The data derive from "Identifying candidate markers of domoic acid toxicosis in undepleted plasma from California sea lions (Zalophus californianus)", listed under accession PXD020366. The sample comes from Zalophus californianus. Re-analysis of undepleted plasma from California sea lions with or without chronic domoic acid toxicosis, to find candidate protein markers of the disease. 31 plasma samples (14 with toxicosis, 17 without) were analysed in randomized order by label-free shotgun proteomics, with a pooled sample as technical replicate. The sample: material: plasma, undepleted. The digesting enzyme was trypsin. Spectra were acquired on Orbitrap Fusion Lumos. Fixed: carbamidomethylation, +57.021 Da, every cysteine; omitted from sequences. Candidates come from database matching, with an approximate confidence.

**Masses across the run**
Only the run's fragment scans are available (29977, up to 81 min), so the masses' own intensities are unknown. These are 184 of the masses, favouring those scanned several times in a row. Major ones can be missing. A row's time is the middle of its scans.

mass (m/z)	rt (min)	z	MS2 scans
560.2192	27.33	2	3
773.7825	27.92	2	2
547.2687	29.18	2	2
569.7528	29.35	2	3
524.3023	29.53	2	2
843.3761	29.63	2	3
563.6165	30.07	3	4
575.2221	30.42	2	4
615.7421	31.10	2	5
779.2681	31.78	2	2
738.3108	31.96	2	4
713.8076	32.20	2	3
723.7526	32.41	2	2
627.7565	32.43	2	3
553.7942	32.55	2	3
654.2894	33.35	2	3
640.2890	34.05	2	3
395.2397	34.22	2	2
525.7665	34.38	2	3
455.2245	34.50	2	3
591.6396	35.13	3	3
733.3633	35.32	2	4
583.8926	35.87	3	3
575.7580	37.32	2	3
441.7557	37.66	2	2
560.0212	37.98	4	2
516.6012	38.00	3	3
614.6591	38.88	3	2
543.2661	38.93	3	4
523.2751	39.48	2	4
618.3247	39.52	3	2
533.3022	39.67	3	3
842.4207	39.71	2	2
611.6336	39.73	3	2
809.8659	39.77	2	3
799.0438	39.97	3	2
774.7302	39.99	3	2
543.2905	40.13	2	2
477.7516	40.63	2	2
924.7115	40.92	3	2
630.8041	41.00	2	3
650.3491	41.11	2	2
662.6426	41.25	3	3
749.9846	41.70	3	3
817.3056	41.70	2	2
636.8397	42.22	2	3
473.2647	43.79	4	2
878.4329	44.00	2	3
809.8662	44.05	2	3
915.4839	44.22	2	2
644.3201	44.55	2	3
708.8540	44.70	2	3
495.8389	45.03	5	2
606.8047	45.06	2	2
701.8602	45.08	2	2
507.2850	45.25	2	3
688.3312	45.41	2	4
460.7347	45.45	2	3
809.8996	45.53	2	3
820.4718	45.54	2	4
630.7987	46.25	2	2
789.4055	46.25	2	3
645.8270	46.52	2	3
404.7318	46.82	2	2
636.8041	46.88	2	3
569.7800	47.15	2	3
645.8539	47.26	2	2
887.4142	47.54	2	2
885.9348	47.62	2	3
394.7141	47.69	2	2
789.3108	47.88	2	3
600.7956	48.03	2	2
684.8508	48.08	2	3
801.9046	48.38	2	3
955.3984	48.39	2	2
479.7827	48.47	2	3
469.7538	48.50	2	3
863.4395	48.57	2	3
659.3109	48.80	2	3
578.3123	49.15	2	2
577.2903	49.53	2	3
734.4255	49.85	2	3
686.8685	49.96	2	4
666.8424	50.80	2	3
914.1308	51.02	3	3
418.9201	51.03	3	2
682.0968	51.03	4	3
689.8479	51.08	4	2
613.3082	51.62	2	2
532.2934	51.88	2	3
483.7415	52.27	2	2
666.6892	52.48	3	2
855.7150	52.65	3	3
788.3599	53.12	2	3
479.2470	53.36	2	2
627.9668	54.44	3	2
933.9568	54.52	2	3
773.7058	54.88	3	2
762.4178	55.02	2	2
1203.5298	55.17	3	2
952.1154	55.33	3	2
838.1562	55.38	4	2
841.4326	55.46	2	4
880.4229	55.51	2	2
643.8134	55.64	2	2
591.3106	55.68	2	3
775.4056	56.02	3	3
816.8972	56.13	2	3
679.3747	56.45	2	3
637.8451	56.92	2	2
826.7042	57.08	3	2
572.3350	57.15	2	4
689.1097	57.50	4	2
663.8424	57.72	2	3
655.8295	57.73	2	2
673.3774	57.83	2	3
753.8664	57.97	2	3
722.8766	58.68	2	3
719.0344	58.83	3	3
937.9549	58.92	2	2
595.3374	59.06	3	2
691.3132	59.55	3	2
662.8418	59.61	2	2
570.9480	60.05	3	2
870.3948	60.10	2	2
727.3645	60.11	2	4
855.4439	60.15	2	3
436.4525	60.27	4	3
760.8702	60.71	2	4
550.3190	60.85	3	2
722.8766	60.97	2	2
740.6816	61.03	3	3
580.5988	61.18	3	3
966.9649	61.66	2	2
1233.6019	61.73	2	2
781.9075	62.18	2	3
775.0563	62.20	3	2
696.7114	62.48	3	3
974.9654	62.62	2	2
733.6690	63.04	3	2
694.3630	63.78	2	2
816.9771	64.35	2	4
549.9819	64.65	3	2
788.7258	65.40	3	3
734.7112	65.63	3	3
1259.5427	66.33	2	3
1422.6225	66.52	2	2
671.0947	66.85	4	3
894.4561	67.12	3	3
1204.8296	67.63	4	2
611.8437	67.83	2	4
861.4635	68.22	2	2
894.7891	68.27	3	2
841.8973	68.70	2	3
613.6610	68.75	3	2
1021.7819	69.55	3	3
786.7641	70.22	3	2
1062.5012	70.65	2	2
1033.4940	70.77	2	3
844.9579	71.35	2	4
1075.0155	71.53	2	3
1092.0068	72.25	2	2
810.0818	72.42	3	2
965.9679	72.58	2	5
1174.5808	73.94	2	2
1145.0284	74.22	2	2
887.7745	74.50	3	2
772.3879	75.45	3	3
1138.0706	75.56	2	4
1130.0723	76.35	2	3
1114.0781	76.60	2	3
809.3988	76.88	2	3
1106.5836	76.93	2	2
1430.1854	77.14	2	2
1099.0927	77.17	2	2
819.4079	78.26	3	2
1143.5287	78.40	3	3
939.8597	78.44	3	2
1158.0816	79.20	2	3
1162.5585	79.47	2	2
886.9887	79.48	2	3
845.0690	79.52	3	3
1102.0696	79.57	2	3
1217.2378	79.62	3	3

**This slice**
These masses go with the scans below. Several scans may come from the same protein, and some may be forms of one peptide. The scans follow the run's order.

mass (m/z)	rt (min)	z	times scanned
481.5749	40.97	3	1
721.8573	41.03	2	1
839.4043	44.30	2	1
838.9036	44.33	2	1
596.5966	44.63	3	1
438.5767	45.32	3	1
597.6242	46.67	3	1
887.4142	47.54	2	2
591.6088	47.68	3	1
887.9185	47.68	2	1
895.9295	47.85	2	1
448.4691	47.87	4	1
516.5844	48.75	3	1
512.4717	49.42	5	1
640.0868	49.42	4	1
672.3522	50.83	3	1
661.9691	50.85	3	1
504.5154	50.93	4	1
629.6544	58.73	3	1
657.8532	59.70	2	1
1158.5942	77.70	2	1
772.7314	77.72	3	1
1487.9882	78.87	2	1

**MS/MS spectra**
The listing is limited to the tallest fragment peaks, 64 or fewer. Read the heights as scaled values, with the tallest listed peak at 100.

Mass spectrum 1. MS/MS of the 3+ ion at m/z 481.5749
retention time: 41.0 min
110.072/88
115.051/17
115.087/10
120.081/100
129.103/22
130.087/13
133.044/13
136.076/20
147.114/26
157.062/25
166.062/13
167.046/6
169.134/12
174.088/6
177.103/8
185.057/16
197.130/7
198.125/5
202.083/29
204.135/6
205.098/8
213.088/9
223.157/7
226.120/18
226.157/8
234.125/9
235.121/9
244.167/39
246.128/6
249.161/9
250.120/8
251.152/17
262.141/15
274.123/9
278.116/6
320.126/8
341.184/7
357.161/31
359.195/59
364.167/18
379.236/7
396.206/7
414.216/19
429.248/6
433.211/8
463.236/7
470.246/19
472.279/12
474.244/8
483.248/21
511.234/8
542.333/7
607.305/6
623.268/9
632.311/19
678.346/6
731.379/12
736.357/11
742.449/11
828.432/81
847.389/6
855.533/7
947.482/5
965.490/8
Top candidate: SNYIHPVCLPDK
Estimated confidence: almost certain
Protein: Prothrombin (F2, A0A6P9EW85)
Ion assignments: 110.07 -> immonium H | 828.43 -> y7 | 359.20 -> y3 | 357.16 -> int(PVC) | 202.08 -> b2 | 147.11 -> y1 | 129.10 -> y1-H2O | 483.25 -> y8(2+) | 136.08 -> immonium Y | 414.22 -> int(YIH) | 470.25 -> int(PVCL) | 632.31 -> y5 | 251.15 -> int(IH) | 185.06 -> b2-NH3 | 262.14 -> y2 | 130.09 -> y1-NH3 | 133.04 -> immonium C(cam) | 472.28 -> y4 | 169.13 -> int(PV-CO) | 731.38 -> y6 | 213.09 -> int(PD) | 235.12 -> int(HP) | 274.12 -> int(CL) | 250.12 -> int(NY-CO) | 965.49 -> y8 | 474.24 -> y8-H2O(2+) | 341.18 -> y3-H2O | 223.16 -> int(IH-CO) | 197.13 -> int(PV) | 174.09 -> a2 | 278.12 -> int(NY) | 246.13 -> int(CL-CO) | 678.35 -> y11(2+) | 947.48 -> y8-H2O

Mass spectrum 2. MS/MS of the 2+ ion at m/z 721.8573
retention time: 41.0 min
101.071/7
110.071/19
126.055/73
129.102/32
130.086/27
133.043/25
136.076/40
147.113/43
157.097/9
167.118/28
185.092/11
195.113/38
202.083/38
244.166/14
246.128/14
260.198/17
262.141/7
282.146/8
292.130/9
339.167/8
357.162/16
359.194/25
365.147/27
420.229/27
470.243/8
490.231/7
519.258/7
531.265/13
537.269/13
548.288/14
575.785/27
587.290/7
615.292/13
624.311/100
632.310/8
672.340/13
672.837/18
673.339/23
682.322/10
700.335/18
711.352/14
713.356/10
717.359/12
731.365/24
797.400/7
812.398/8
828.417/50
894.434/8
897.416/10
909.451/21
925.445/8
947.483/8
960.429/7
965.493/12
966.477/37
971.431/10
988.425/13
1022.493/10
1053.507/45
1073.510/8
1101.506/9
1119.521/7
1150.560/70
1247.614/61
Same neutral mass as scan 1, in a different charge state and at about the same time. The peaks in common include that scan's b2, y1, y2, y3, y5 and y8.
Top candidate: SNYIHPVCLPDK
Estimated confidence: almost certain
Protein: Prothrombin (F2, A0A6P9EW85)
Ion assignments: 147.11 -> y1 | 136.08 -> immonium Y | 202.08 -> b2 | 129.10 -> y1-H2O | 365.15 -> b3 | 130.09 -> y1-NH3 | 133.04 -> immonium C(cam) | 359.19 -> y3 | 110.07 -> immonium H | 357.16 -> int(PVC) | 615.29 -> b5 | 965.49 -> y8 | 713.36 -> p-NH3(2+) | 971.43 -> b8 | 682.32 -> int(PVCLPD) | 947.48 -> y8-H2O | 470.24 -> int(PVCL) | 632.31 -> y5 | 262.14 -> y2

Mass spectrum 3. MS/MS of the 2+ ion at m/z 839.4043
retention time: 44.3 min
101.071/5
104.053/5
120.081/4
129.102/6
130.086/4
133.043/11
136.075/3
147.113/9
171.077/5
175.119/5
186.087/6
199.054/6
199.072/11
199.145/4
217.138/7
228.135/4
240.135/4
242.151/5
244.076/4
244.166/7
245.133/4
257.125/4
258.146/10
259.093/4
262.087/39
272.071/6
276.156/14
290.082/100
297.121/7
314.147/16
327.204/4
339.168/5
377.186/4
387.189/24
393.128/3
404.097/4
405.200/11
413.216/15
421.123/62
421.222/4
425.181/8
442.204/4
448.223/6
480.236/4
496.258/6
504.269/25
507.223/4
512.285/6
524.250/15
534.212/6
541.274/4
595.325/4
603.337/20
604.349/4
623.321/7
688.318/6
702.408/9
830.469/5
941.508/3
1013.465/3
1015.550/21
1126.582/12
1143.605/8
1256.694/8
Top candidate: CEMLQGQQVVVEEK as its M+1 isotope
Estimated confidence: almost certain
Protein: LOW QUALITY PROTEIN: properdin (LOC113930209, A0A6J2E358)
Ion assignments: 290.08 -> b2 | 421.12 -> b3 | 262.09 -> a2 | 504.27 -> y4 | 387.19 -> y3-H2O | 1015.55 -> y9 | 603.34 -> y5 | 314.15 -> int(QGQ) | 413.22 -> int(GQQV) | 276.16 -> y2 | 1126.58 -> y10-NH3 | 405.20 -> y3 | 133.04 -> a1 | 258.15 -> y2-H2O | 702.41 -> y6 | 147.11 -> y1 | 1256.69 -> y11 | 1143.61 -> y10 | 217.14 -> int(ML-CO) | 186.09 -> int(QG) | 129.10 -> y1-H2O | 272.07 -> b2-H2O | 534.21 -> b4 | 101.07 -> immonium Q | 830.47 -> y7 | 242.15 -> int(LQ) | 104.05 -> immonium M | 130.09 -> y1-NH3 | 245.13 -> int(ML) | 228.14 -> int(QV) | 442.20 -> int(QGQQ) | 327.20 -> int(QVV) | 259.09 -> int(EE) | 199.15 -> int(VV) | 257.13 -> int(QQ) | 393.13 -> a3 | 941.51 -> y8-NH3

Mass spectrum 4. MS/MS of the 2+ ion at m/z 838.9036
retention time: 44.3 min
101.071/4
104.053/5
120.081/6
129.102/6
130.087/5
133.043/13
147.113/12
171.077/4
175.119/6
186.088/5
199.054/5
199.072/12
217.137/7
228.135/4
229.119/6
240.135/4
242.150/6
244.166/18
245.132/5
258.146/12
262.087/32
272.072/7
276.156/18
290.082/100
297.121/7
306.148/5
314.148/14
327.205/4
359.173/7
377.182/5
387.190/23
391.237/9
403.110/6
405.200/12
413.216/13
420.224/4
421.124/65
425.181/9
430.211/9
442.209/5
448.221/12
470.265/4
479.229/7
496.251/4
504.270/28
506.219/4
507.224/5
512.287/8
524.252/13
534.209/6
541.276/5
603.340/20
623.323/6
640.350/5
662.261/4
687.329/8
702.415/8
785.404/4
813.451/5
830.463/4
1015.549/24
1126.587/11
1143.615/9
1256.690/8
Top candidate: CEMLQGQQVVVEEK
Estimated confidence: almost certain
Protein: LOW QUALITY PROTEIN: properdin (LOC113930209, A0A6J2E358)
Ion assignments: 290.08 -> b2 | 421.12 -> b3 | 262.09 -> a2 | 504.27 -> y4 | 1015.55 -> y9 | 387.19 -> y3-H2O | 603.34 -> y5 | 276.16 -> y2 | 314.15 -> int(QGQ) | 413.22 -> int(GQQV) | 133.04 -> a1 | 258.15 -> y2-H2O | 405.20 -> y3 | 147.11 -> y1 | 1126.59 -> y10-NH3 | 1143.62 -> y10 | 430.21 -> int(MLQG) | 1256.69 -> y11 | 702.42 -> y6 | 272.07 -> b2-H2O | 217.14 -> int(ML-CO) | 229.12 -> int(VE) | 242.15 -> int(LQ) | 534.21 -> b4 | 129.10 -> y1-H2O | 403.11 -> b3-H2O | 130.09 -> y1-NH3 | 104.05 -> immonium M | 813.45 -> y7-NH3 | 186.09 -> int(QG) | 245.13 -> int(ML) | 442.21 -> int(QGQQ) | 101.07 -> immonium Q | 830.46 -> y7 | 228.14 -> int(QV) | 662.26 -> b5 | 327.21 -> int(QVV)

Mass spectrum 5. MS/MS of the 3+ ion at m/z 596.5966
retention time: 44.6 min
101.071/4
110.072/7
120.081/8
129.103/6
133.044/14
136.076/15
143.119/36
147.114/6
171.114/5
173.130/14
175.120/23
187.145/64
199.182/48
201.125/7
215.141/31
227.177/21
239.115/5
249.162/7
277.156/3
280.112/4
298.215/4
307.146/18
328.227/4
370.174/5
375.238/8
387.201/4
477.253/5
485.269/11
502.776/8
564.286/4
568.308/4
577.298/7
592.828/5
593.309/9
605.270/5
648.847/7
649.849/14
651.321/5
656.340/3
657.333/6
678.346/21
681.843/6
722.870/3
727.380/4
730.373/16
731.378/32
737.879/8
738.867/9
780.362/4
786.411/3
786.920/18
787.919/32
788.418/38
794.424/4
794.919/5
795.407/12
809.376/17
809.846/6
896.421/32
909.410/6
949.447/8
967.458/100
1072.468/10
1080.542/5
Top candidate: GLCFTHYEESSGICK
Estimated confidence: almost certain
Protein: LOW QUALITY PROTEIN: properdin (LOC113930209, A0A6J2E358)
Ion assignments: 143.12 -> a2 | 307.15 -> y2 | 136.08 -> immonium Y | 133.04 -> immonium C(cam) | 1072.47 -> y9 | 120.08 -> immonium F | 110.07 -> immonium H | 147.11 -> y1 | 909.41 -> y8 | 129.10 -> y1-H2O | 477.25 -> y4 | 651.32 -> y6 | 171.11 -> b2 | 605.27 -> y10(2+) | 780.36 -> y7 | 564.29 -> y5

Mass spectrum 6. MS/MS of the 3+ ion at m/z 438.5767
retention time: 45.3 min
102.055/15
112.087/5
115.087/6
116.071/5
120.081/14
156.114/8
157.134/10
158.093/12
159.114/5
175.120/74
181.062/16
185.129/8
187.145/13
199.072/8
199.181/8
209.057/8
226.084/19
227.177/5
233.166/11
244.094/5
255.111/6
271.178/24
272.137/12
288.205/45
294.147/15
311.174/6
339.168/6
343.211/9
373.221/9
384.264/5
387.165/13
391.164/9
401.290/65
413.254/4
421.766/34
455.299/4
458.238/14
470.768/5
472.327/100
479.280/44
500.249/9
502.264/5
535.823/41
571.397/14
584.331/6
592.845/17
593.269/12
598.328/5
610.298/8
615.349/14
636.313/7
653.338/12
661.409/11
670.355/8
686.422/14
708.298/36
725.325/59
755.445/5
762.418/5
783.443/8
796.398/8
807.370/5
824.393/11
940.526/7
Top candidate: ENLDRDVALLR
Estimated confidence: almost certain
Protein: Prothrombin (F2, A0A6P9EW85)
Ion assignments: 472.33 -> y4 | 175.12 -> y1 | 401.29 -> y3 | 725.33 -> b6-H2O | 288.21 -> y2 | 479.28 -> y8(2+) | 535.82 -> y9(2+) | 421.77 -> y7(2+) | 271.18 -> y2-NH3 | 226.08 -> b2-H2O | 592.85 -> y10(2+) | 102.06 -> a1 | 571.40 -> y5 | 686.42 -> y6 | 387.17 -> int(DRD) | 272.14 -> int(DR) | 158.09 -> y1-NH3 | 824.39 -> b7-H2O | 157.13 -> int(AL-CO) | 500.25 -> int(LDRD) | 199.18 -> int(LL-CO) | 185.13 -> int(AL) | 610.30 -> b5-H2O | 940.53 -> y8-NH3 | 584.33 -> y10-NH3(2+) | 339.17 -> b3-H2O | 244.09 -> b2 | 112.09 -> immonium R-NH3 | 384.26 -> y3-NH3 | 470.77 -> y8-NH3(2+) | 227.18 -> int(LL) | 413.25 -> y7-NH3(2+) | 455.30 -> y4-NH3

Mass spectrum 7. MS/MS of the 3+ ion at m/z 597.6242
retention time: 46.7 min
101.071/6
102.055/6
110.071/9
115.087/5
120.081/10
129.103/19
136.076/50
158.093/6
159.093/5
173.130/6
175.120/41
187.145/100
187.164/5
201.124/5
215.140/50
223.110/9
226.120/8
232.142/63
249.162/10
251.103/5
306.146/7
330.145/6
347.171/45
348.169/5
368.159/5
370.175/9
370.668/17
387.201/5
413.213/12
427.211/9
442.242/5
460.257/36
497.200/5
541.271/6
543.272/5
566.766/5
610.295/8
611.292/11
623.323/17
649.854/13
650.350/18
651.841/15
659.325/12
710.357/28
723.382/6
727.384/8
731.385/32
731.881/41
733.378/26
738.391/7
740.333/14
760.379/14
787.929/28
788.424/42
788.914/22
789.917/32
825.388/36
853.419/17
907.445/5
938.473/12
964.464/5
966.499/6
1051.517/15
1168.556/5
Top candidate: DKTEHELLDSYIDGR
Estimated confidence: almost certain
Protein: Prothrombin (F2, A0A6P9EW85)
Ion assignments: 232.14 -> y2 | 136.08 -> immonium Y | 347.17 -> y3 | 175.12 -> y1 | 825.39 -> y7 | 460.26 -> y4 | 710.36 -> y6 | 623.32 -> y5 | 370.67 -> b6(2+) | 853.42 -> b7 | 740.33 -> b6 | 938.47 -> y8 | 659.33 -> y11(2+) | 611.29 -> b5 | 427.21 -> b7(2+) | 110.07 -> immonium H | 223.11 -> int(SY-CO) | 226.12 -> b2-H2O | 306.15 -> b5(2+) | 541.27 -> b9(2+) | 158.09 -> y1-NH3 | 966.50 -> b8 | 102.06 -> immonium E | 330.15 -> y3-NH3 | 251.10 -> int(SY) | 442.24 -> y4-H2O | 368.16 -> int(TEH) | 1168.56 -> b10

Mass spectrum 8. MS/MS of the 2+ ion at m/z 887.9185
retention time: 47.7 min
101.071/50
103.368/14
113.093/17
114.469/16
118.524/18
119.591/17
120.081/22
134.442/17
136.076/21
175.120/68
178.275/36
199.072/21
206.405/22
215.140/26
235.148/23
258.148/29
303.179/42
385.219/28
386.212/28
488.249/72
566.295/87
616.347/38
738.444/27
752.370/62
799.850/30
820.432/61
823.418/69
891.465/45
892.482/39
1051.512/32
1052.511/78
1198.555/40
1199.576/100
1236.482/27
Top candidate: ITDNMFCAGFKPSER as its M+2 isotope
Estimated confidence: highly likely
Protein: Prothrombin (F2, A0A6P9EW85)
Ion assignments: 1052.51 -> y9 iso1 | 488.25 -> y4 | 175.12 -> y1 | 820.43 -> y7 | 891.47 -> y8 | 1198.56 -> y10 | 616.35 -> y5 | 1051.51 -> y9 | 799.85 -> b14(2+) | 215.14 -> b2 | 120.08 -> immonium F

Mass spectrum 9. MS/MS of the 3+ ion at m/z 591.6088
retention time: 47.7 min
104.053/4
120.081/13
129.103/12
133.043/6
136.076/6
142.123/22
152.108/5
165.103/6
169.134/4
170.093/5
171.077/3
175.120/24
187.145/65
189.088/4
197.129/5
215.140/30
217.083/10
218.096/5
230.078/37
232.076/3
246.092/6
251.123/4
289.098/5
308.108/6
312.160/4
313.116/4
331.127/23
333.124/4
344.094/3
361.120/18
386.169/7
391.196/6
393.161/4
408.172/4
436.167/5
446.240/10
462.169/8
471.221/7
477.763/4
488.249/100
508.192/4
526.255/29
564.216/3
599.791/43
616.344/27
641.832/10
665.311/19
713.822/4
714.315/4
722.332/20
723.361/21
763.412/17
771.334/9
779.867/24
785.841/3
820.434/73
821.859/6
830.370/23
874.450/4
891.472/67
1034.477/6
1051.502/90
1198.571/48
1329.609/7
Top candidate: ITDNMFCAGFKPSER
Estimated confidence: almost certain
Protein: Prothrombin (F2, A0A6P9EW85)
Ion assignments: 488.25 -> y4 | 1051.50 -> y9 | 820.43 -> y7 | 891.47 -> y8 | 187.15 -> a2 | 1198.57 -> y10 | 599.79 -> y10(2+) | 230.08 -> int(DN) | 215.14 -> b2 | 526.26 -> y9(2+) | 616.34 -> y5 | 175.12 -> y1 | 331.13 -> int(TDN) | 830.37 -> y14(2+) | 722.33 -> y12(2+) | 665.31 -> y11(2+) | 361.12 -> int(DNM) | 763.41 -> y6 | 120.08 -> immonium F | 446.24 -> y8(2+) | 217.08 -> int(TD) | 771.33 -> y13-NH3(2+) | 462.17 -> int(TDNM) | 471.22 -> y4-NH3 | 1329.61 -> y11 | 308.11 -> int(FC) | 821.86 -> y14-NH3(2+) | 246.09 -> int(NM) | 1034.48 -> y9-NH3 | 133.04 -> immonium C(cam) | 391.20 -> y3 | 197.13 -> b2-H2O | 436.17 -> int(FCAG) | 218.10 -> int(NM-CO) | 289.10 -> int(CAG) | 104.05 -> immonium M | 508.19 -> int(DNMF) | 874.45 -> y8-NH3 | 393.16 -> int(NMF) | 312.16 -> b3-H2O | 313.12 -> int(TDN-H2O) | 189.09 -> int(TD-CO) | 713.82 -> y12-NH3(2+) | 232.08 -> int(CA)

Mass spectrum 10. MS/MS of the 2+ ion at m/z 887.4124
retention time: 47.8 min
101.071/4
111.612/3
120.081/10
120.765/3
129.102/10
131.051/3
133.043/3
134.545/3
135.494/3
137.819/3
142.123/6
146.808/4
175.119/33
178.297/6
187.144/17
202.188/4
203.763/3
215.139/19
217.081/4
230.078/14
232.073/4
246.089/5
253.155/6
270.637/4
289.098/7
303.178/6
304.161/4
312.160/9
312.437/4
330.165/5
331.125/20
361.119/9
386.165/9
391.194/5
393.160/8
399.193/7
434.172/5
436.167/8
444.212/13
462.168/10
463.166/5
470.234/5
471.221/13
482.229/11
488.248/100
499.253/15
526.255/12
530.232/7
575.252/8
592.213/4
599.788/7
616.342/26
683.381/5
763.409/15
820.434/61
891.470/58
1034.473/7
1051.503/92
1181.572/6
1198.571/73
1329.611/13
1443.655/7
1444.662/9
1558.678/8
Top candidate: ITDNMFCAGFKPSER as its M+1 isotope
Estimated confidence: almost certain
Protein: Prothrombin (F2, A0A6P9EW85)
Ion assignments: 488.25 -> y4 | 1051.50 -> y9 | 1198.57 -> y10 | 820.43 -> y7 | 891.47 -> y8 | 175.12 -> y1 | 616.34 -> y5 | 331.13 -> int(TDN) | 215.14 -> b2 | 187.14 -> a2 | 763.41 -> y6 | 230.08 -> int(DN) | 1329.61 -> y11 | 444.21 -> b4 | 471.22 -> y4-NH3 | 526.26 -> y9(2+) | 120.08 -> immonium F | 462.17 -> int(TDNM) | 1444.66 -> y12 iso1 | 312.16 -> b3-H2O | 361.12 -> int(DNM) | 575.25 -> b5 | 1558.68 -> y13 | 436.17 -> int(FCAG) | 393.16 -> int(NMF) | 1034.47 -> y9-NH3 | 289.10 -> int(CAG) | 1443.66 -> y12 | 599.79 -> y10(2+) | 470.23 -> y4-H2O | 246.09 -> int(NM) | 330.17 -> b3 | 391.19 -> y3 | 304.16 -> y2 | 217.08 -> int(TD) | 133.04 -> immonium C(cam)

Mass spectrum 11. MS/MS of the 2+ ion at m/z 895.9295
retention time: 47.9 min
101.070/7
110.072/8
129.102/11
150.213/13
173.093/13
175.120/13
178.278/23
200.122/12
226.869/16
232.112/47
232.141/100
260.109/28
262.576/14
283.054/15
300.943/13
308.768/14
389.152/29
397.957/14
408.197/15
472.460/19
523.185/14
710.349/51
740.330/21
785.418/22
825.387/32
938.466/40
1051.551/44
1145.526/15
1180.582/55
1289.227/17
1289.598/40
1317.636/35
The same neutral mass as scan 7, at another charge. Recurring here: that scan's b6, y1, y2, y6, y7 and y8.
Top candidate: DKTEHELLDSYIDGR
Estimated confidence: almost certain
Protein: Prothrombin (F2, A0A6P9EW85)
Ion assignments: 232.14 -> y2 | 1180.58 -> y10 | 710.35 -> y6 | 1051.55 -> y9 | 938.47 -> y8 | 1317.64 -> y11 | 825.39 -> y7 | 740.33 -> b6 | 175.12 -> y1 | 110.07 -> immonium H

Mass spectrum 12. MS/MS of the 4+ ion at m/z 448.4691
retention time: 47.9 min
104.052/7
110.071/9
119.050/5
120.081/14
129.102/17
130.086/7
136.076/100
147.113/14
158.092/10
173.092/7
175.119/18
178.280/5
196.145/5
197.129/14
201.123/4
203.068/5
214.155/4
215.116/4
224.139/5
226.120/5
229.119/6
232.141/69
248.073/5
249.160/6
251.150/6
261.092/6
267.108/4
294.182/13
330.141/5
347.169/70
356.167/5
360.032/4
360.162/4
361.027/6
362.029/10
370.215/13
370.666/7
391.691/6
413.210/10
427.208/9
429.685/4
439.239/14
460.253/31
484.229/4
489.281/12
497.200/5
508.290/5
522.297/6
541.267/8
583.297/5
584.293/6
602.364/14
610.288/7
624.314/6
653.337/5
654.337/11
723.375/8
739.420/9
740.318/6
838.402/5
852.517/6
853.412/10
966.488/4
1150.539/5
Same neutral mass as scan 11, at another charge and at about the same time. Shared peaks include scan 11's b6, y1 and y2.
Top candidate: DKTEHELLDSYIDGR
Estimated confidence: almost certain
Protein: Prothrombin (F2, A0A6P9EW85)
Ion assignments: 136.08 -> immonium Y | 347.17 -> y3 | 232.14 -> y2 | 460.25 -> y4 | 175.12 -> y1 | 853.41 -> b7 | 158.09 -> y1-NH3 | 427.21 -> b7(2+) | 110.07 -> immonium H | 541.27 -> b9(2+) | 370.67 -> b6(2+) | 173.09 -> b3(2+) | 229.12 -> int(LD) | 740.32 -> b6 | 203.07 -> int(DS) | 1150.54 -> b10-H2O | 497.20 -> int(TEHE) | 330.14 -> y3-NH3 | 226.12 -> b2-H2O | 215.12 -> y2-NH3 | 267.11 -> int(EH) | 966.49 -> b8 | 201.12 -> int(LD-CO)

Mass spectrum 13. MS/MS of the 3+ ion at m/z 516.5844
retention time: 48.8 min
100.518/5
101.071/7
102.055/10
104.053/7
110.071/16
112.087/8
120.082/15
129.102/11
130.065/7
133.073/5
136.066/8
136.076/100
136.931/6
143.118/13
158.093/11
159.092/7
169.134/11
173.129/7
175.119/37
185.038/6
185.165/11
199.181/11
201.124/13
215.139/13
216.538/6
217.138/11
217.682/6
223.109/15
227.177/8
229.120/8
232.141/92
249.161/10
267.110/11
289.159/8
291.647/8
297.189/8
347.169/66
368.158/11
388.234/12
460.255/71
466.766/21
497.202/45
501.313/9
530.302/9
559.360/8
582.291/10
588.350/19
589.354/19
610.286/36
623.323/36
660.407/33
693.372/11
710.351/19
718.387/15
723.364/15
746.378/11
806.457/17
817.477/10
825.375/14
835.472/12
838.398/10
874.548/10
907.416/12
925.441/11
Relative to scan 11, this peptide measures about 243.11 Da lighter. Shared peaks include scan 11's y1, y2, y6 and y7.
Top candidate: TEHELLDSYIDGR
Estimated confidence: almost certain
Protein: Prothrombin (F2, A0A6P9EW85)
Ion assignments: 136.08 -> immonium Y | 232.14 -> y2 | 460.26 -> y4 | 347.17 -> y3 | 497.20 -> b4 | 175.12 -> y1 | 623.32 -> y5 | 610.29 -> b5 | 710.35 -> y6 | 110.07 -> immonium H | 723.36 -> b6 | 825.38 -> y7 | 201.12 -> int(LD-CO) | 907.42 -> b8-H2O | 925.44 -> b8 | 158.09 -> y1-NH3 | 267.11 -> int(EH) | 199.18 -> int(LL-CO) | 368.16 -> b3 | 582.29 -> y10-NH3(2+) | 102.06 -> immonium E | 838.40 -> b7 | 229.12 -> int(LD) | 227.18 -> int(LL) | 112.09 -> immonium R-NH3

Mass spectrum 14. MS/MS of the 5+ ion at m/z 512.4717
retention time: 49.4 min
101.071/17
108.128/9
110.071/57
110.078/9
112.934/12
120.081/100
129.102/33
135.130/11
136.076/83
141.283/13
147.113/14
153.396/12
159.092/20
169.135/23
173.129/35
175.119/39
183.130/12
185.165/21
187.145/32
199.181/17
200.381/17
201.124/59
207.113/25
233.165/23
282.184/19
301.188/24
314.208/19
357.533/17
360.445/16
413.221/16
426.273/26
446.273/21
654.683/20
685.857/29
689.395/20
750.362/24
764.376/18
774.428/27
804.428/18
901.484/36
Top candidate: KPVTFSNYIHPVCLPDKDTAVR as its M+1 isotope
Estimated confidence: highly likely
Protein: Prothrombin (F2, A0A6P9EW85)
Ion assignments: 120.08 -> immonium F | 136.08 -> immonium Y | 201.12 -> int(VT) | 110.07 -> immonium H | 175.12 -> y1 | 901.48 -> y8 | 173.13 -> int(VT-CO) | 685.86 -> y12(2+) | 774.43 -> b7 | 426.27 -> b4 | 446.27 -> y4 | 689.40 -> y6 | 804.43 -> y7

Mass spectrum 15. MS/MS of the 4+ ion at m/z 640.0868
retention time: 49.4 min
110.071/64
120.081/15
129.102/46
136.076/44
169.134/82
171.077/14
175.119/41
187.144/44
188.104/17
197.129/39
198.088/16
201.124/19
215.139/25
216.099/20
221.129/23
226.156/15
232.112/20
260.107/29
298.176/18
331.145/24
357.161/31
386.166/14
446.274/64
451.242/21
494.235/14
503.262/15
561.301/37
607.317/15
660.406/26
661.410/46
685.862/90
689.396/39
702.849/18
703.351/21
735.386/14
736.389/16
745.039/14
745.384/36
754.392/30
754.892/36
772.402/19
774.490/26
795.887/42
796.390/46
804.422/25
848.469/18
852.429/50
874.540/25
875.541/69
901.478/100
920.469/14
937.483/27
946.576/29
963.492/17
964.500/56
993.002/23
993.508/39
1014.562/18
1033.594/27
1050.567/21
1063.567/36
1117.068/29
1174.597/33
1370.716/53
Top candidate: KPVTFSNYIHPVCLPDKDTAVR
Estimated confidence: almost certain
Protein: Prothrombin (F2, A0A6P9EW85)
Ion assignments: 901.48 -> y8 | 685.86 -> y12(2+) | 169.13 -> int(PV-CO) | 110.07 -> immonium H | 446.27 -> y4 | 1370.72 -> y12 | 136.08 -> immonium Y | 175.12 -> y1 | 993.51 -> y17(2+) iso1 | 689.40 -> y6 | 197.13 -> int(PV) | 561.30 -> y5 | 745.38 -> y13-H2O(2+) | 754.89 -> y13(2+) iso1 | 1174.60 -> y10 | 357.16 -> int(PVC) | 754.39 -> y13(2+) | 260.11 -> int(VC) | 1117.07 -> y19(2+) | 937.48 -> b8 | 804.42 -> y7 | 993.00 -> y17(2+) | 1050.57 -> b9 | 451.24 -> y8(2+) | 232.11 -> int(VC-CO) | 201.12 -> int(VT) | 1014.56 -> y9 | 298.18 -> int(PVT) | 120.08 -> immonium F | 226.16 -> b2 | 503.26 -> y13(3+) | 745.04 -> y19(3+)

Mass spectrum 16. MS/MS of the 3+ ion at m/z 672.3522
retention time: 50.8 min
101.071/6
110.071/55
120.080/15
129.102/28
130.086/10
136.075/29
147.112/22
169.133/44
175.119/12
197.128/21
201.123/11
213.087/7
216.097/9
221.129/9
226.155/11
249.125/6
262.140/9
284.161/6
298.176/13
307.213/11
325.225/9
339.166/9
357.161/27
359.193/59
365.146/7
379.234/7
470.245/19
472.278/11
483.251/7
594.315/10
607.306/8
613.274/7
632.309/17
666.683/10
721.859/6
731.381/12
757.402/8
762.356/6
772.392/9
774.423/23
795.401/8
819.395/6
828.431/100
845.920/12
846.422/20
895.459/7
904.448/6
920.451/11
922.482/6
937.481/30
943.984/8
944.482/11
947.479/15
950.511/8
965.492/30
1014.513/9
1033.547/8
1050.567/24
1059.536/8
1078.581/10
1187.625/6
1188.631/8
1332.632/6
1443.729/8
Against scan 15, the neutral mass is about 542.28 Da lighter. Shared peaks include scan 15's b2, b8 and b9. Moved by the same mass: scan 15's y6 to 147.11 (y1 here), y7 to 262.14 (y2 here), y8 to 359.19 (y3 here), y9 to 472.28 (y4 here), y10 to 632.31 (y5 here).
Top candidate: KPVTFSNYIHPVCLPDK
Estimated confidence: almost certain
Protein: Prothrombin (F2, A0A6P9EW85)
Ion assignments: 828.43 -> y7 | 359.19 -> y3 | 110.07 -> immonium H | 169.13 -> int(PV-CO) | 965.49 -> y8 | 937.48 -> b8 | 136.08 -> immonium Y | 129.10 -> y1-H2O | 357.16 -> int(PVC) | 1050.57 -> b9 | 774.42 -> b7 | 147.11 -> y1 | 197.13 -> int(PV) | 846.42 -> y14(2+) iso1 | 470.25 -> int(PVCL) | 632.31 -> y5 | 947.48 -> y8-H2O | 120.08 -> immonium F | 298.18 -> int(PVT) | 845.92 -> y14(2+) | 731.38 -> y6 | 226.16 -> b2 | 201.12 -> int(VT) | 920.45 -> b8-NH3 | 472.28 -> y4 | 307.21 -> b3-H2O | 944.48 -> y16(2+) iso1 | 1078.58 -> y9 | 594.32 -> b10(2+) | 666.68 -> p-NH3(3+) | 130.09 -> y1-NH3 | 772.39 -> b13(2+) | 262.14 -> y2 | 221.13 -> int(TF-CO) | 325.23 -> b3 | 1033.55 -> b9-NH3 | 1188.63 -> b10 iso1 | 943.98 -> y16(2+) | 795.40 -> y13(2+) | 895.46 -> y15(2+) | 365.15 -> int(SNY) | 213.09 -> int(PD) | 483.25 -> y8(2+) | 721.86 -> y12(2+) | 249.13 -> int(TF) | 1187.63 -> b10

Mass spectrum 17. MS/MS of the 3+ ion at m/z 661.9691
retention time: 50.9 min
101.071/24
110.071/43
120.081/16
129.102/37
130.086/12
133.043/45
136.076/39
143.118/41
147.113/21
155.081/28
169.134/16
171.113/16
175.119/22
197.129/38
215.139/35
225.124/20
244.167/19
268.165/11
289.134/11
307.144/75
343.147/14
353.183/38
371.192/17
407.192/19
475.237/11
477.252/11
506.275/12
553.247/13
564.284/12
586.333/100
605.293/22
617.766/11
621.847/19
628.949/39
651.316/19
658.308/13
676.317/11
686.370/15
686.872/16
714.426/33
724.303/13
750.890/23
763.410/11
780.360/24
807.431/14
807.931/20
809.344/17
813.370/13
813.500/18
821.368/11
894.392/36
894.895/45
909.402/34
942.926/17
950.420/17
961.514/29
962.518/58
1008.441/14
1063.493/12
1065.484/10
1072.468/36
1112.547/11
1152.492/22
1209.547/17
Relative to scan 5, the neutral mass is about 196.12 Da heavier. The peaks in common include scan 5's y1, y2, y4, y5, y6, y7, y8 and y9.
Top candidate: VPGLCFTHYEESSGICK
Estimated confidence: almost certain
Protein: LOW QUALITY PROTEIN: properdin (LOC113930209, A0A6J2E358)
Ion assignments: 307.14 -> y2 | 894.90 -> y15(2+) iso1 | 133.04 -> immonium C(cam) | 110.07 -> immonium H | 628.95 -> y16(3+) | 136.08 -> immonium Y | 197.13 -> b2 | 129.10 -> y1-H2O | 1072.47 -> y9 | 894.39 -> y15(2+) | 909.40 -> y8 | 780.36 -> y7 | 147.11 -> y1 | 651.32 -> y6 | 942.93 -> y16(2+) | 809.34 -> y13(2+) | 120.08 -> immonium F | 169.13 -> a2 | 564.28 -> y5 | 130.09 -> y1-NH3 | 289.13 -> y2-H2O | 477.25 -> y4 | 268.17 -> int(PGL) | 676.32 -> int(PGLCFT)

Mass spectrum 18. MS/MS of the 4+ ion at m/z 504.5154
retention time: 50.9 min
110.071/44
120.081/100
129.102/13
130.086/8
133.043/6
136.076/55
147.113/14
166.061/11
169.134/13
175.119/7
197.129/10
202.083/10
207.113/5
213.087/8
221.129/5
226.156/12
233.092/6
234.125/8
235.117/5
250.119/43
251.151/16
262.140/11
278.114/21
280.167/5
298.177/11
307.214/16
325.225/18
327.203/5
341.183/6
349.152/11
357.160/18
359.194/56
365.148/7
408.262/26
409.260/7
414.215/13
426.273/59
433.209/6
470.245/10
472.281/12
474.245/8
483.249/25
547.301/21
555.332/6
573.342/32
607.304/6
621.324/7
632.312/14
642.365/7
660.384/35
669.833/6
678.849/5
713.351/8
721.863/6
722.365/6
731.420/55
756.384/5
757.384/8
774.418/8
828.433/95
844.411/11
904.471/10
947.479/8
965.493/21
The same neutral mass as scan 16, at another charge and at about the same time. Shared peaks include scan 16's y2, y3, y4, y5, y7, y8, y8(2+) and y12(2+).
Top candidate: KPVTFSNYIHPVCLPDK
Estimated confidence: almost certain
Protein: Prothrombin (F2, A0A6P9EW85)
Ion assignments: 120.08 -> immonium F | 828.43 -> y7 | 426.27 -> b4 | 359.19 -> y3 | 136.08 -> immonium Y | 110.07 -> immonium H | 250.12 -> int(NY-CO) | 573.34 -> b5 | 408.26 -> b4-H2O | 483.25 -> y8(2+) | 965.49 -> y8 | 278.11 -> int(NY) | 325.23 -> b3 | 357.16 -> int(PVC) | 251.15 -> int(IH) | 307.21 -> b3-H2O | 147.11 -> y1 | 632.31 -> y5 | 414.22 -> int(YIH) | 129.10 -> y1-H2O | 169.13 -> int(PV-CO) | 472.28 -> y4 | 226.16 -> b2 | 298.18 -> int(PVT) | 349.15 -> int(FSN) | 262.14 -> y2 | 470.25 -> int(PVCL) | 197.13 -> int(PV) | 202.08 -> int(SN) | 757.38 -> b7-NH3 | 474.25 -> y8-H2O(2+) | 774.42 -> b7 | 130.09 -> y1-NH3 | 947.48 -> y8-H2O | 213.09 -> int(PD) | 642.37 -> b6-H2O | 365.15 -> int(SNY) | 621.32 -> y10(2+) | 555.33 -> b5-H2O | 133.04 -> immonium C(cam) | 341.18 -> y3-H2O | 669.83 -> y11-NH3(2+) | 722.37 -> y12(2+) iso1 | 721.86 -> y12(2+) | 280.17 -> int(PVT-H2O)

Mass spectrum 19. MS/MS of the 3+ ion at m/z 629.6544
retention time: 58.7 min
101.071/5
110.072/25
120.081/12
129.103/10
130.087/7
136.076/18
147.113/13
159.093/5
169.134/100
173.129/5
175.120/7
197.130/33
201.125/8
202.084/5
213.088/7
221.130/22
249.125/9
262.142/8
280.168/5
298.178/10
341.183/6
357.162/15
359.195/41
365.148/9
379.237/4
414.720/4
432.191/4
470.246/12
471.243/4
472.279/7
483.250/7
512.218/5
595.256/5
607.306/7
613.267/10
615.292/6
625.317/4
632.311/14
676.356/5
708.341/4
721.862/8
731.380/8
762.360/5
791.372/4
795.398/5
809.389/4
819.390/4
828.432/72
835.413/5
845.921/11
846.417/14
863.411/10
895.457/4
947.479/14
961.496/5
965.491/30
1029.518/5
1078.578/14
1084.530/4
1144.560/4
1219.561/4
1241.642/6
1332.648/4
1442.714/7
Compared with scan 18, this peptide measures about 128.09 Da lighter. The peaks in common include that scan's y2, y3, y4, y5, y7, y8, y8(2+) and y12(2+). Shifted by that mass: that scan's b3 to 197.13 (b2 here), b4 to 298.18 (b3 here).
Top candidate: PVTFSNYIHPVCLPDK
Estimated confidence: almost certain
Protein: Prothrombin (F2, A0A6P9EW85)
Ion assignments: 169.13 -> a2 | 828.43 -> y7 | 359.20 -> y3 | 197.13 -> b2 | 965.49 -> y8 | 110.07 -> immonium H | 221.13 -> int(TF-CO) | 136.08 -> immonium Y | 357.16 -> int(PVC) | 1078.58 -> y9 | 947.48 -> y8-H2O | 846.42 -> y14(2+) iso1 | 632.31 -> y5 | 147.11 -> y1 | 120.08 -> immonium F | 470.25 -> int(PVCL) | 845.92 -> y14(2+) | 129.10 -> y1-H2O | 298.18 -> b3 | 365.15 -> int(SNY) | 249.13 -> int(TF) | 721.86 -> y12(2+) | 731.38 -> y6 | 262.14 -> y2 | 201.13 -> int(VT) | 1442.71 -> y12 | 130.09 -> y1-NH3 | 483.25 -> y8(2+) | 472.28 -> y4 | 213.09 -> int(PD) | 341.18 -> y3-H2O | 1241.64 -> y10 | 202.08 -> int(SN) | 173.13 -> int(VT-CO) | 280.17 -> b3-H2O | 512.22 -> int(FSNY) | 795.40 -> y13(2+) | 809.39 -> b7 | 414.72 -> y7(2+) | 791.37 -> b7-H2O | 895.46 -> y15(2+) | 708.34 -> b12(2+)

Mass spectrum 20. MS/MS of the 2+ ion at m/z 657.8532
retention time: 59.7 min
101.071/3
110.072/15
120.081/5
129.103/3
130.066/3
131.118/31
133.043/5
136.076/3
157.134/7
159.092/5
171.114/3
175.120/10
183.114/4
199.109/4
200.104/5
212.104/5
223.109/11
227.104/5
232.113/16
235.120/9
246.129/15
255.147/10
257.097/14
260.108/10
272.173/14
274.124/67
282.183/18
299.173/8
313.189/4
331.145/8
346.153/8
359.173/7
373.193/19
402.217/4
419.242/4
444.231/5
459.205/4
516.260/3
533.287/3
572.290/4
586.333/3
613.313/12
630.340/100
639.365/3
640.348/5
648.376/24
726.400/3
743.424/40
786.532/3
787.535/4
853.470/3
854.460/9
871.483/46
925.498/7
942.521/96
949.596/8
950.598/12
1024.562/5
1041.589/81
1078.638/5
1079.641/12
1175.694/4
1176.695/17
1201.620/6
Top candidate: LCVAQLPNFPR
Estimated confidence: almost certain
Protein: LOW QUALITY PROTEIN: properdin (LOC113930209, A0A6J2E358)
Ion assignments: 630.34 -> y5 | 942.52 -> y8 | 1041.59 -> y9 | 274.12 -> b2 | 871.48 -> y7 | 743.42 -> y6 | 373.19 -> b3 | 232.11 -> int(CV-CO) | 246.13 -> a2 | 272.17 -> y2 | 613.31 -> y5-NH3 | 175.12 -> y1 | 260.11 -> int(CV) | 255.15 -> y2-NH3 | 854.46 -> y7-NH3 | 331.15 -> int(CVA) | 299.17 -> int(VAQ) | 359.17 -> int(PNF) | 925.50 -> y8-NH3 | 1201.62 -> y10 | 200.10 -> int(AQ) | 444.23 -> b4 | 212.10 -> int(PN) | 1024.56 -> y9-NH3 | 133.04 -> immonium C(cam) | 120.08 -> immonium F | 459.21 -> int(CVAQ) | 419.24 -> y3 | 572.29 -> b5 | 313.19 -> int(AQL) | 402.22 -> y3-NH3 | 101.07 -> immonium Q | 726.40 -> y6-NH3 | 533.29 -> y4 | 171.11 -> int(VA) | 516.26 -> y4-NH3

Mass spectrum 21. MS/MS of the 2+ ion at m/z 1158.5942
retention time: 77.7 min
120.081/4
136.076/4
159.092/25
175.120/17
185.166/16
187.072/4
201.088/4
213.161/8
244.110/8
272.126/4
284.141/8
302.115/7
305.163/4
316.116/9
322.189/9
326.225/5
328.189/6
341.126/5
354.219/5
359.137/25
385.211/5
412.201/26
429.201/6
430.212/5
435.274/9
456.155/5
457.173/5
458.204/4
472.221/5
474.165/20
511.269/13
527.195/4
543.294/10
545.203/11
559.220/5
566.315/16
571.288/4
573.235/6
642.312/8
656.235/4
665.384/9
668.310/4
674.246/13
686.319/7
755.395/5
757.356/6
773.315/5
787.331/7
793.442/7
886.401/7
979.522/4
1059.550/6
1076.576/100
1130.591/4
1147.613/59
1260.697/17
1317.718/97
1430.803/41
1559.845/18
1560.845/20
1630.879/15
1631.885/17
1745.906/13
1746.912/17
Top candidate: IVDGWDAEIGLAPWQVMLFR
Estimated confidence: almost certain
Protein: Prothrombin (F2, A0A6P9EW85)
Ion assignments: 1076.58 -> y8 | 1317.72 -> y11 | 1147.61 -> y9 | 1430.80 -> y12 | 412.20 -> int(PWQ) | 359.14 -> int(DGW) | 159.09 -> immonium W | 474.17 -> int(DGWD) | 1560.85 -> y13 iso1 | 1559.85 -> y13 | 1746.91 -> y15 iso1 | 1260.70 -> y10 | 175.12 -> y1 | 1631.89 -> y14 iso1 | 566.32 -> y4 | 185.17 -> a2 | 1630.88 -> y14 | 1745.91 -> y15 | 511.27 -> int(PWQV) | 543.29 -> a5 | 316.12 -> int(DAE) | 322.19 -> y2 | 665.38 -> y5 | 435.27 -> y3 | 244.11 -> int(GW) | 213.16 -> b2 | 284.14 -> int(PW) | 642.31 -> int(PWQVM) | 793.44 -> y6 | 886.40 -> b8 | 302.12 -> int(WD) | 686.32 -> b6 | 429.20 -> int(DAEI) | 328.19 -> b3 | 757.36 -> b7 | 1059.55 -> y8-NH3 | 755.40 -> int(PWQVML) | 385.21 -> b4 | 571.29 -> b5 | 979.52 -> y7 | 305.16 -> y2-NH3 | 272.13 -> int(VDG) | 458.20 -> int(VDGW) | 187.07 -> int(DA) | 201.09 -> int(AE) | 1130.59 -> y9-NH3 | 668.31 -> b6-H2O | 120.08 -> immonium F

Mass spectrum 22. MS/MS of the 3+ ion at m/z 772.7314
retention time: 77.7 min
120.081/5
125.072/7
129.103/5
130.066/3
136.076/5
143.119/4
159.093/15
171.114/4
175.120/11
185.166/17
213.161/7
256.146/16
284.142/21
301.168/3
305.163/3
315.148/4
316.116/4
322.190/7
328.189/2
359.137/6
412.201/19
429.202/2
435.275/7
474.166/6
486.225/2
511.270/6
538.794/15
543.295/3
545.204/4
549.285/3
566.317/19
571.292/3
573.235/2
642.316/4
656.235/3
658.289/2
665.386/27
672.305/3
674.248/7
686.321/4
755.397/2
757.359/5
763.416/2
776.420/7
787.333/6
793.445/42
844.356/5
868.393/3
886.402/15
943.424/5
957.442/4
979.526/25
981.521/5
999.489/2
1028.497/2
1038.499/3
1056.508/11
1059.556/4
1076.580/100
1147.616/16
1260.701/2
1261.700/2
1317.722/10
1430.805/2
The same neutral mass as scan 21, at another charge and at about the same time. The peaks in common include scan 21's y5, y6, y7, y8, y9, y10, y11 and y12.
Top candidate: IVDGWDAEIGLAPWQVMLFR
Estimated confidence: almost certain
Protein: Prothrombin (F2, A0A6P9EW85)
Ion assignments: 1076.58 -> y8 | 793.45 -> y6 | 665.39 -> y5 | 979.53 -> y7 | 284.14 -> int(PW) | 566.32 -> y4 | 412.20 -> int(PWQ) | 185.17 -> a2 | 1147.62 -> y9 | 256.15 -> int(PW-CO) | 886.40 -> b8 | 159.09 -> immonium W | 538.79 -> y8(2+) | 1056.51 -> b10 | 175.12 -> y1 | 1317.72 -> y11 | 213.16 -> b2 | 776.42 -> y6-NH3 | 435.28 -> y3 | 322.19 -> y2 | 511.27 -> int(PWQV) | 474.17 -> int(DGWD) | 359.14 -> int(DGW) | 120.08 -> immonium F | 757.36 -> b7 | 171.11 -> int(IG) | 686.32 -> b6 | 316.12 -> int(DAE) | 1059.56 -> y8-NH3 | 143.12 -> int(IG-CO) | 642.32 -> int(PWQVM) | 315.15 -> int(WQ) | 1038.50 -> b10-H2O | 305.16 -> y2-NH3 | 868.39 -> b8-H2O | 571.29 -> b5 | 543.30 -> a5 | 549.29 -> y4-NH3 | 1430.81 -> y12 | 1261.70 -> y10 iso1 | 1260.70 -> y10 | 999.49 -> b9 | 429.20 -> int(DAEI) | 755.40 -> int(PWQVML) | 328.19 -> b3

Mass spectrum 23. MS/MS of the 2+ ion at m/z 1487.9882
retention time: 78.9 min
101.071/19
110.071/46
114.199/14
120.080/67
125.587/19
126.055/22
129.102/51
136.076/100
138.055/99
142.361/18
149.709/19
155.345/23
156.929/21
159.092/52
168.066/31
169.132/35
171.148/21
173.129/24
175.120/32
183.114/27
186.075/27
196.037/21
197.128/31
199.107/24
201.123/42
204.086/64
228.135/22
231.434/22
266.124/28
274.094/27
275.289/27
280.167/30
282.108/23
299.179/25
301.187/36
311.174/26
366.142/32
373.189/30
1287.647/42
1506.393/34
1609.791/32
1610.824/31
Top candidate: none found

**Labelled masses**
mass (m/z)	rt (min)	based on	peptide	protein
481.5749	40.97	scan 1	SNYIHPVCLPDK	Prothrombin (A0A6P9EW85)
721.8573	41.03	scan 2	SNYIHPVCLPDK	Prothrombin (A0A6P9EW85)
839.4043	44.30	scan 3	CEMLQGQQVVVEEK as its M+1 isotope	LOW QUALITY PROTEIN: properdin (A0A6J2E358)
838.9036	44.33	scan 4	CEMLQGQQVVVEEK	LOW QUALITY PROTEIN: properdin (A0A6J2E358)
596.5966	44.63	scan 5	GLCFTHYEESSGICK	LOW QUALITY PROTEIN: properdin (A0A6J2E358)
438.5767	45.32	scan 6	ENLDRDVALLR	Prothrombin (A0A6P9EW85)
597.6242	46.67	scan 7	DKTEHELLDSYIDGR	Prothrombin (A0A6P9EW85)
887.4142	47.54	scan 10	ITDNMFCAGFKPSER as its M+1 isotope	Prothrombin (A0A6P9EW85)
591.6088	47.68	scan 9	ITDNMFCAGFKPSER	Prothrombin (A0A6P9EW85)
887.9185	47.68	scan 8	ITDNMFCAGFKPSER as its M+2 isotope	Prothrombin (A0A6P9EW85)
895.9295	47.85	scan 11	DKTEHELLDSYIDGR	Prothrombin (A0A6P9EW85)
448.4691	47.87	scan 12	DKTEHELLDSYIDGR	Prothrombin (A0A6P9EW85)
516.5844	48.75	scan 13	TEHELLDSYIDGR	Prothrombin (A0A6P9EW85)
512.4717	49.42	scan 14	KPVTFSNYIHPVCLPDKDTAVR as its M+1 isotope	Prothrombin (A0A6P9EW85)
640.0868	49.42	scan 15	KPVTFSNYIHPVCLPDKDTAVR	Prothrombin (A0A6P9EW85)
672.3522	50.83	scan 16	KPVTFSNYIHPVCLPDK	Prothrombin (A0A6P9EW85)
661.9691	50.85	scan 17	VPGLCFTHYEESSGICK	LOW QUALITY PROTEIN: properdin (A0A6J2E358)
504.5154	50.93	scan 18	KPVTFSNYIHPVCLPDK	Prothrombin (A0A6P9EW85)
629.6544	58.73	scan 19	PVTFSNYIHPVCLPDK	Prothrombin (A0A6P9EW85)
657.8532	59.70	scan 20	LCVAQLPNFPR	LOW QUALITY PROTEIN: properdin (A0A6J2E358)
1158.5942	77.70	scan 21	IVDGWDAEIGLAPWQVMLFR	Prothrombin (A0A6P9EW85)
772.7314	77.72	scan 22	IVDGWDAEIGLAPWQVMLFR	Prothrombin (A0A6P9EW85)
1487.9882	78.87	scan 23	unknown	-

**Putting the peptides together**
- Scans 1, 2, 6, 7, 8, 9, 10, 11, 12, 13, 14, 15, 16, 18, 19, 21 and 22: 9 peptides of Prothrombin (F2, A0A6P9EW85). These scans cover residues 349-383, 457-467, 470-491 and 544-558 of its 622 residues.
- Scans 3, 4, 5, 17 and 20: 4 peptides of LOW QUALITY PROTEIN: properdin (LOC113930209, A0A6J2E358). These scans cover residues 67-83, 445-455 and 478-491 of its 508 residues.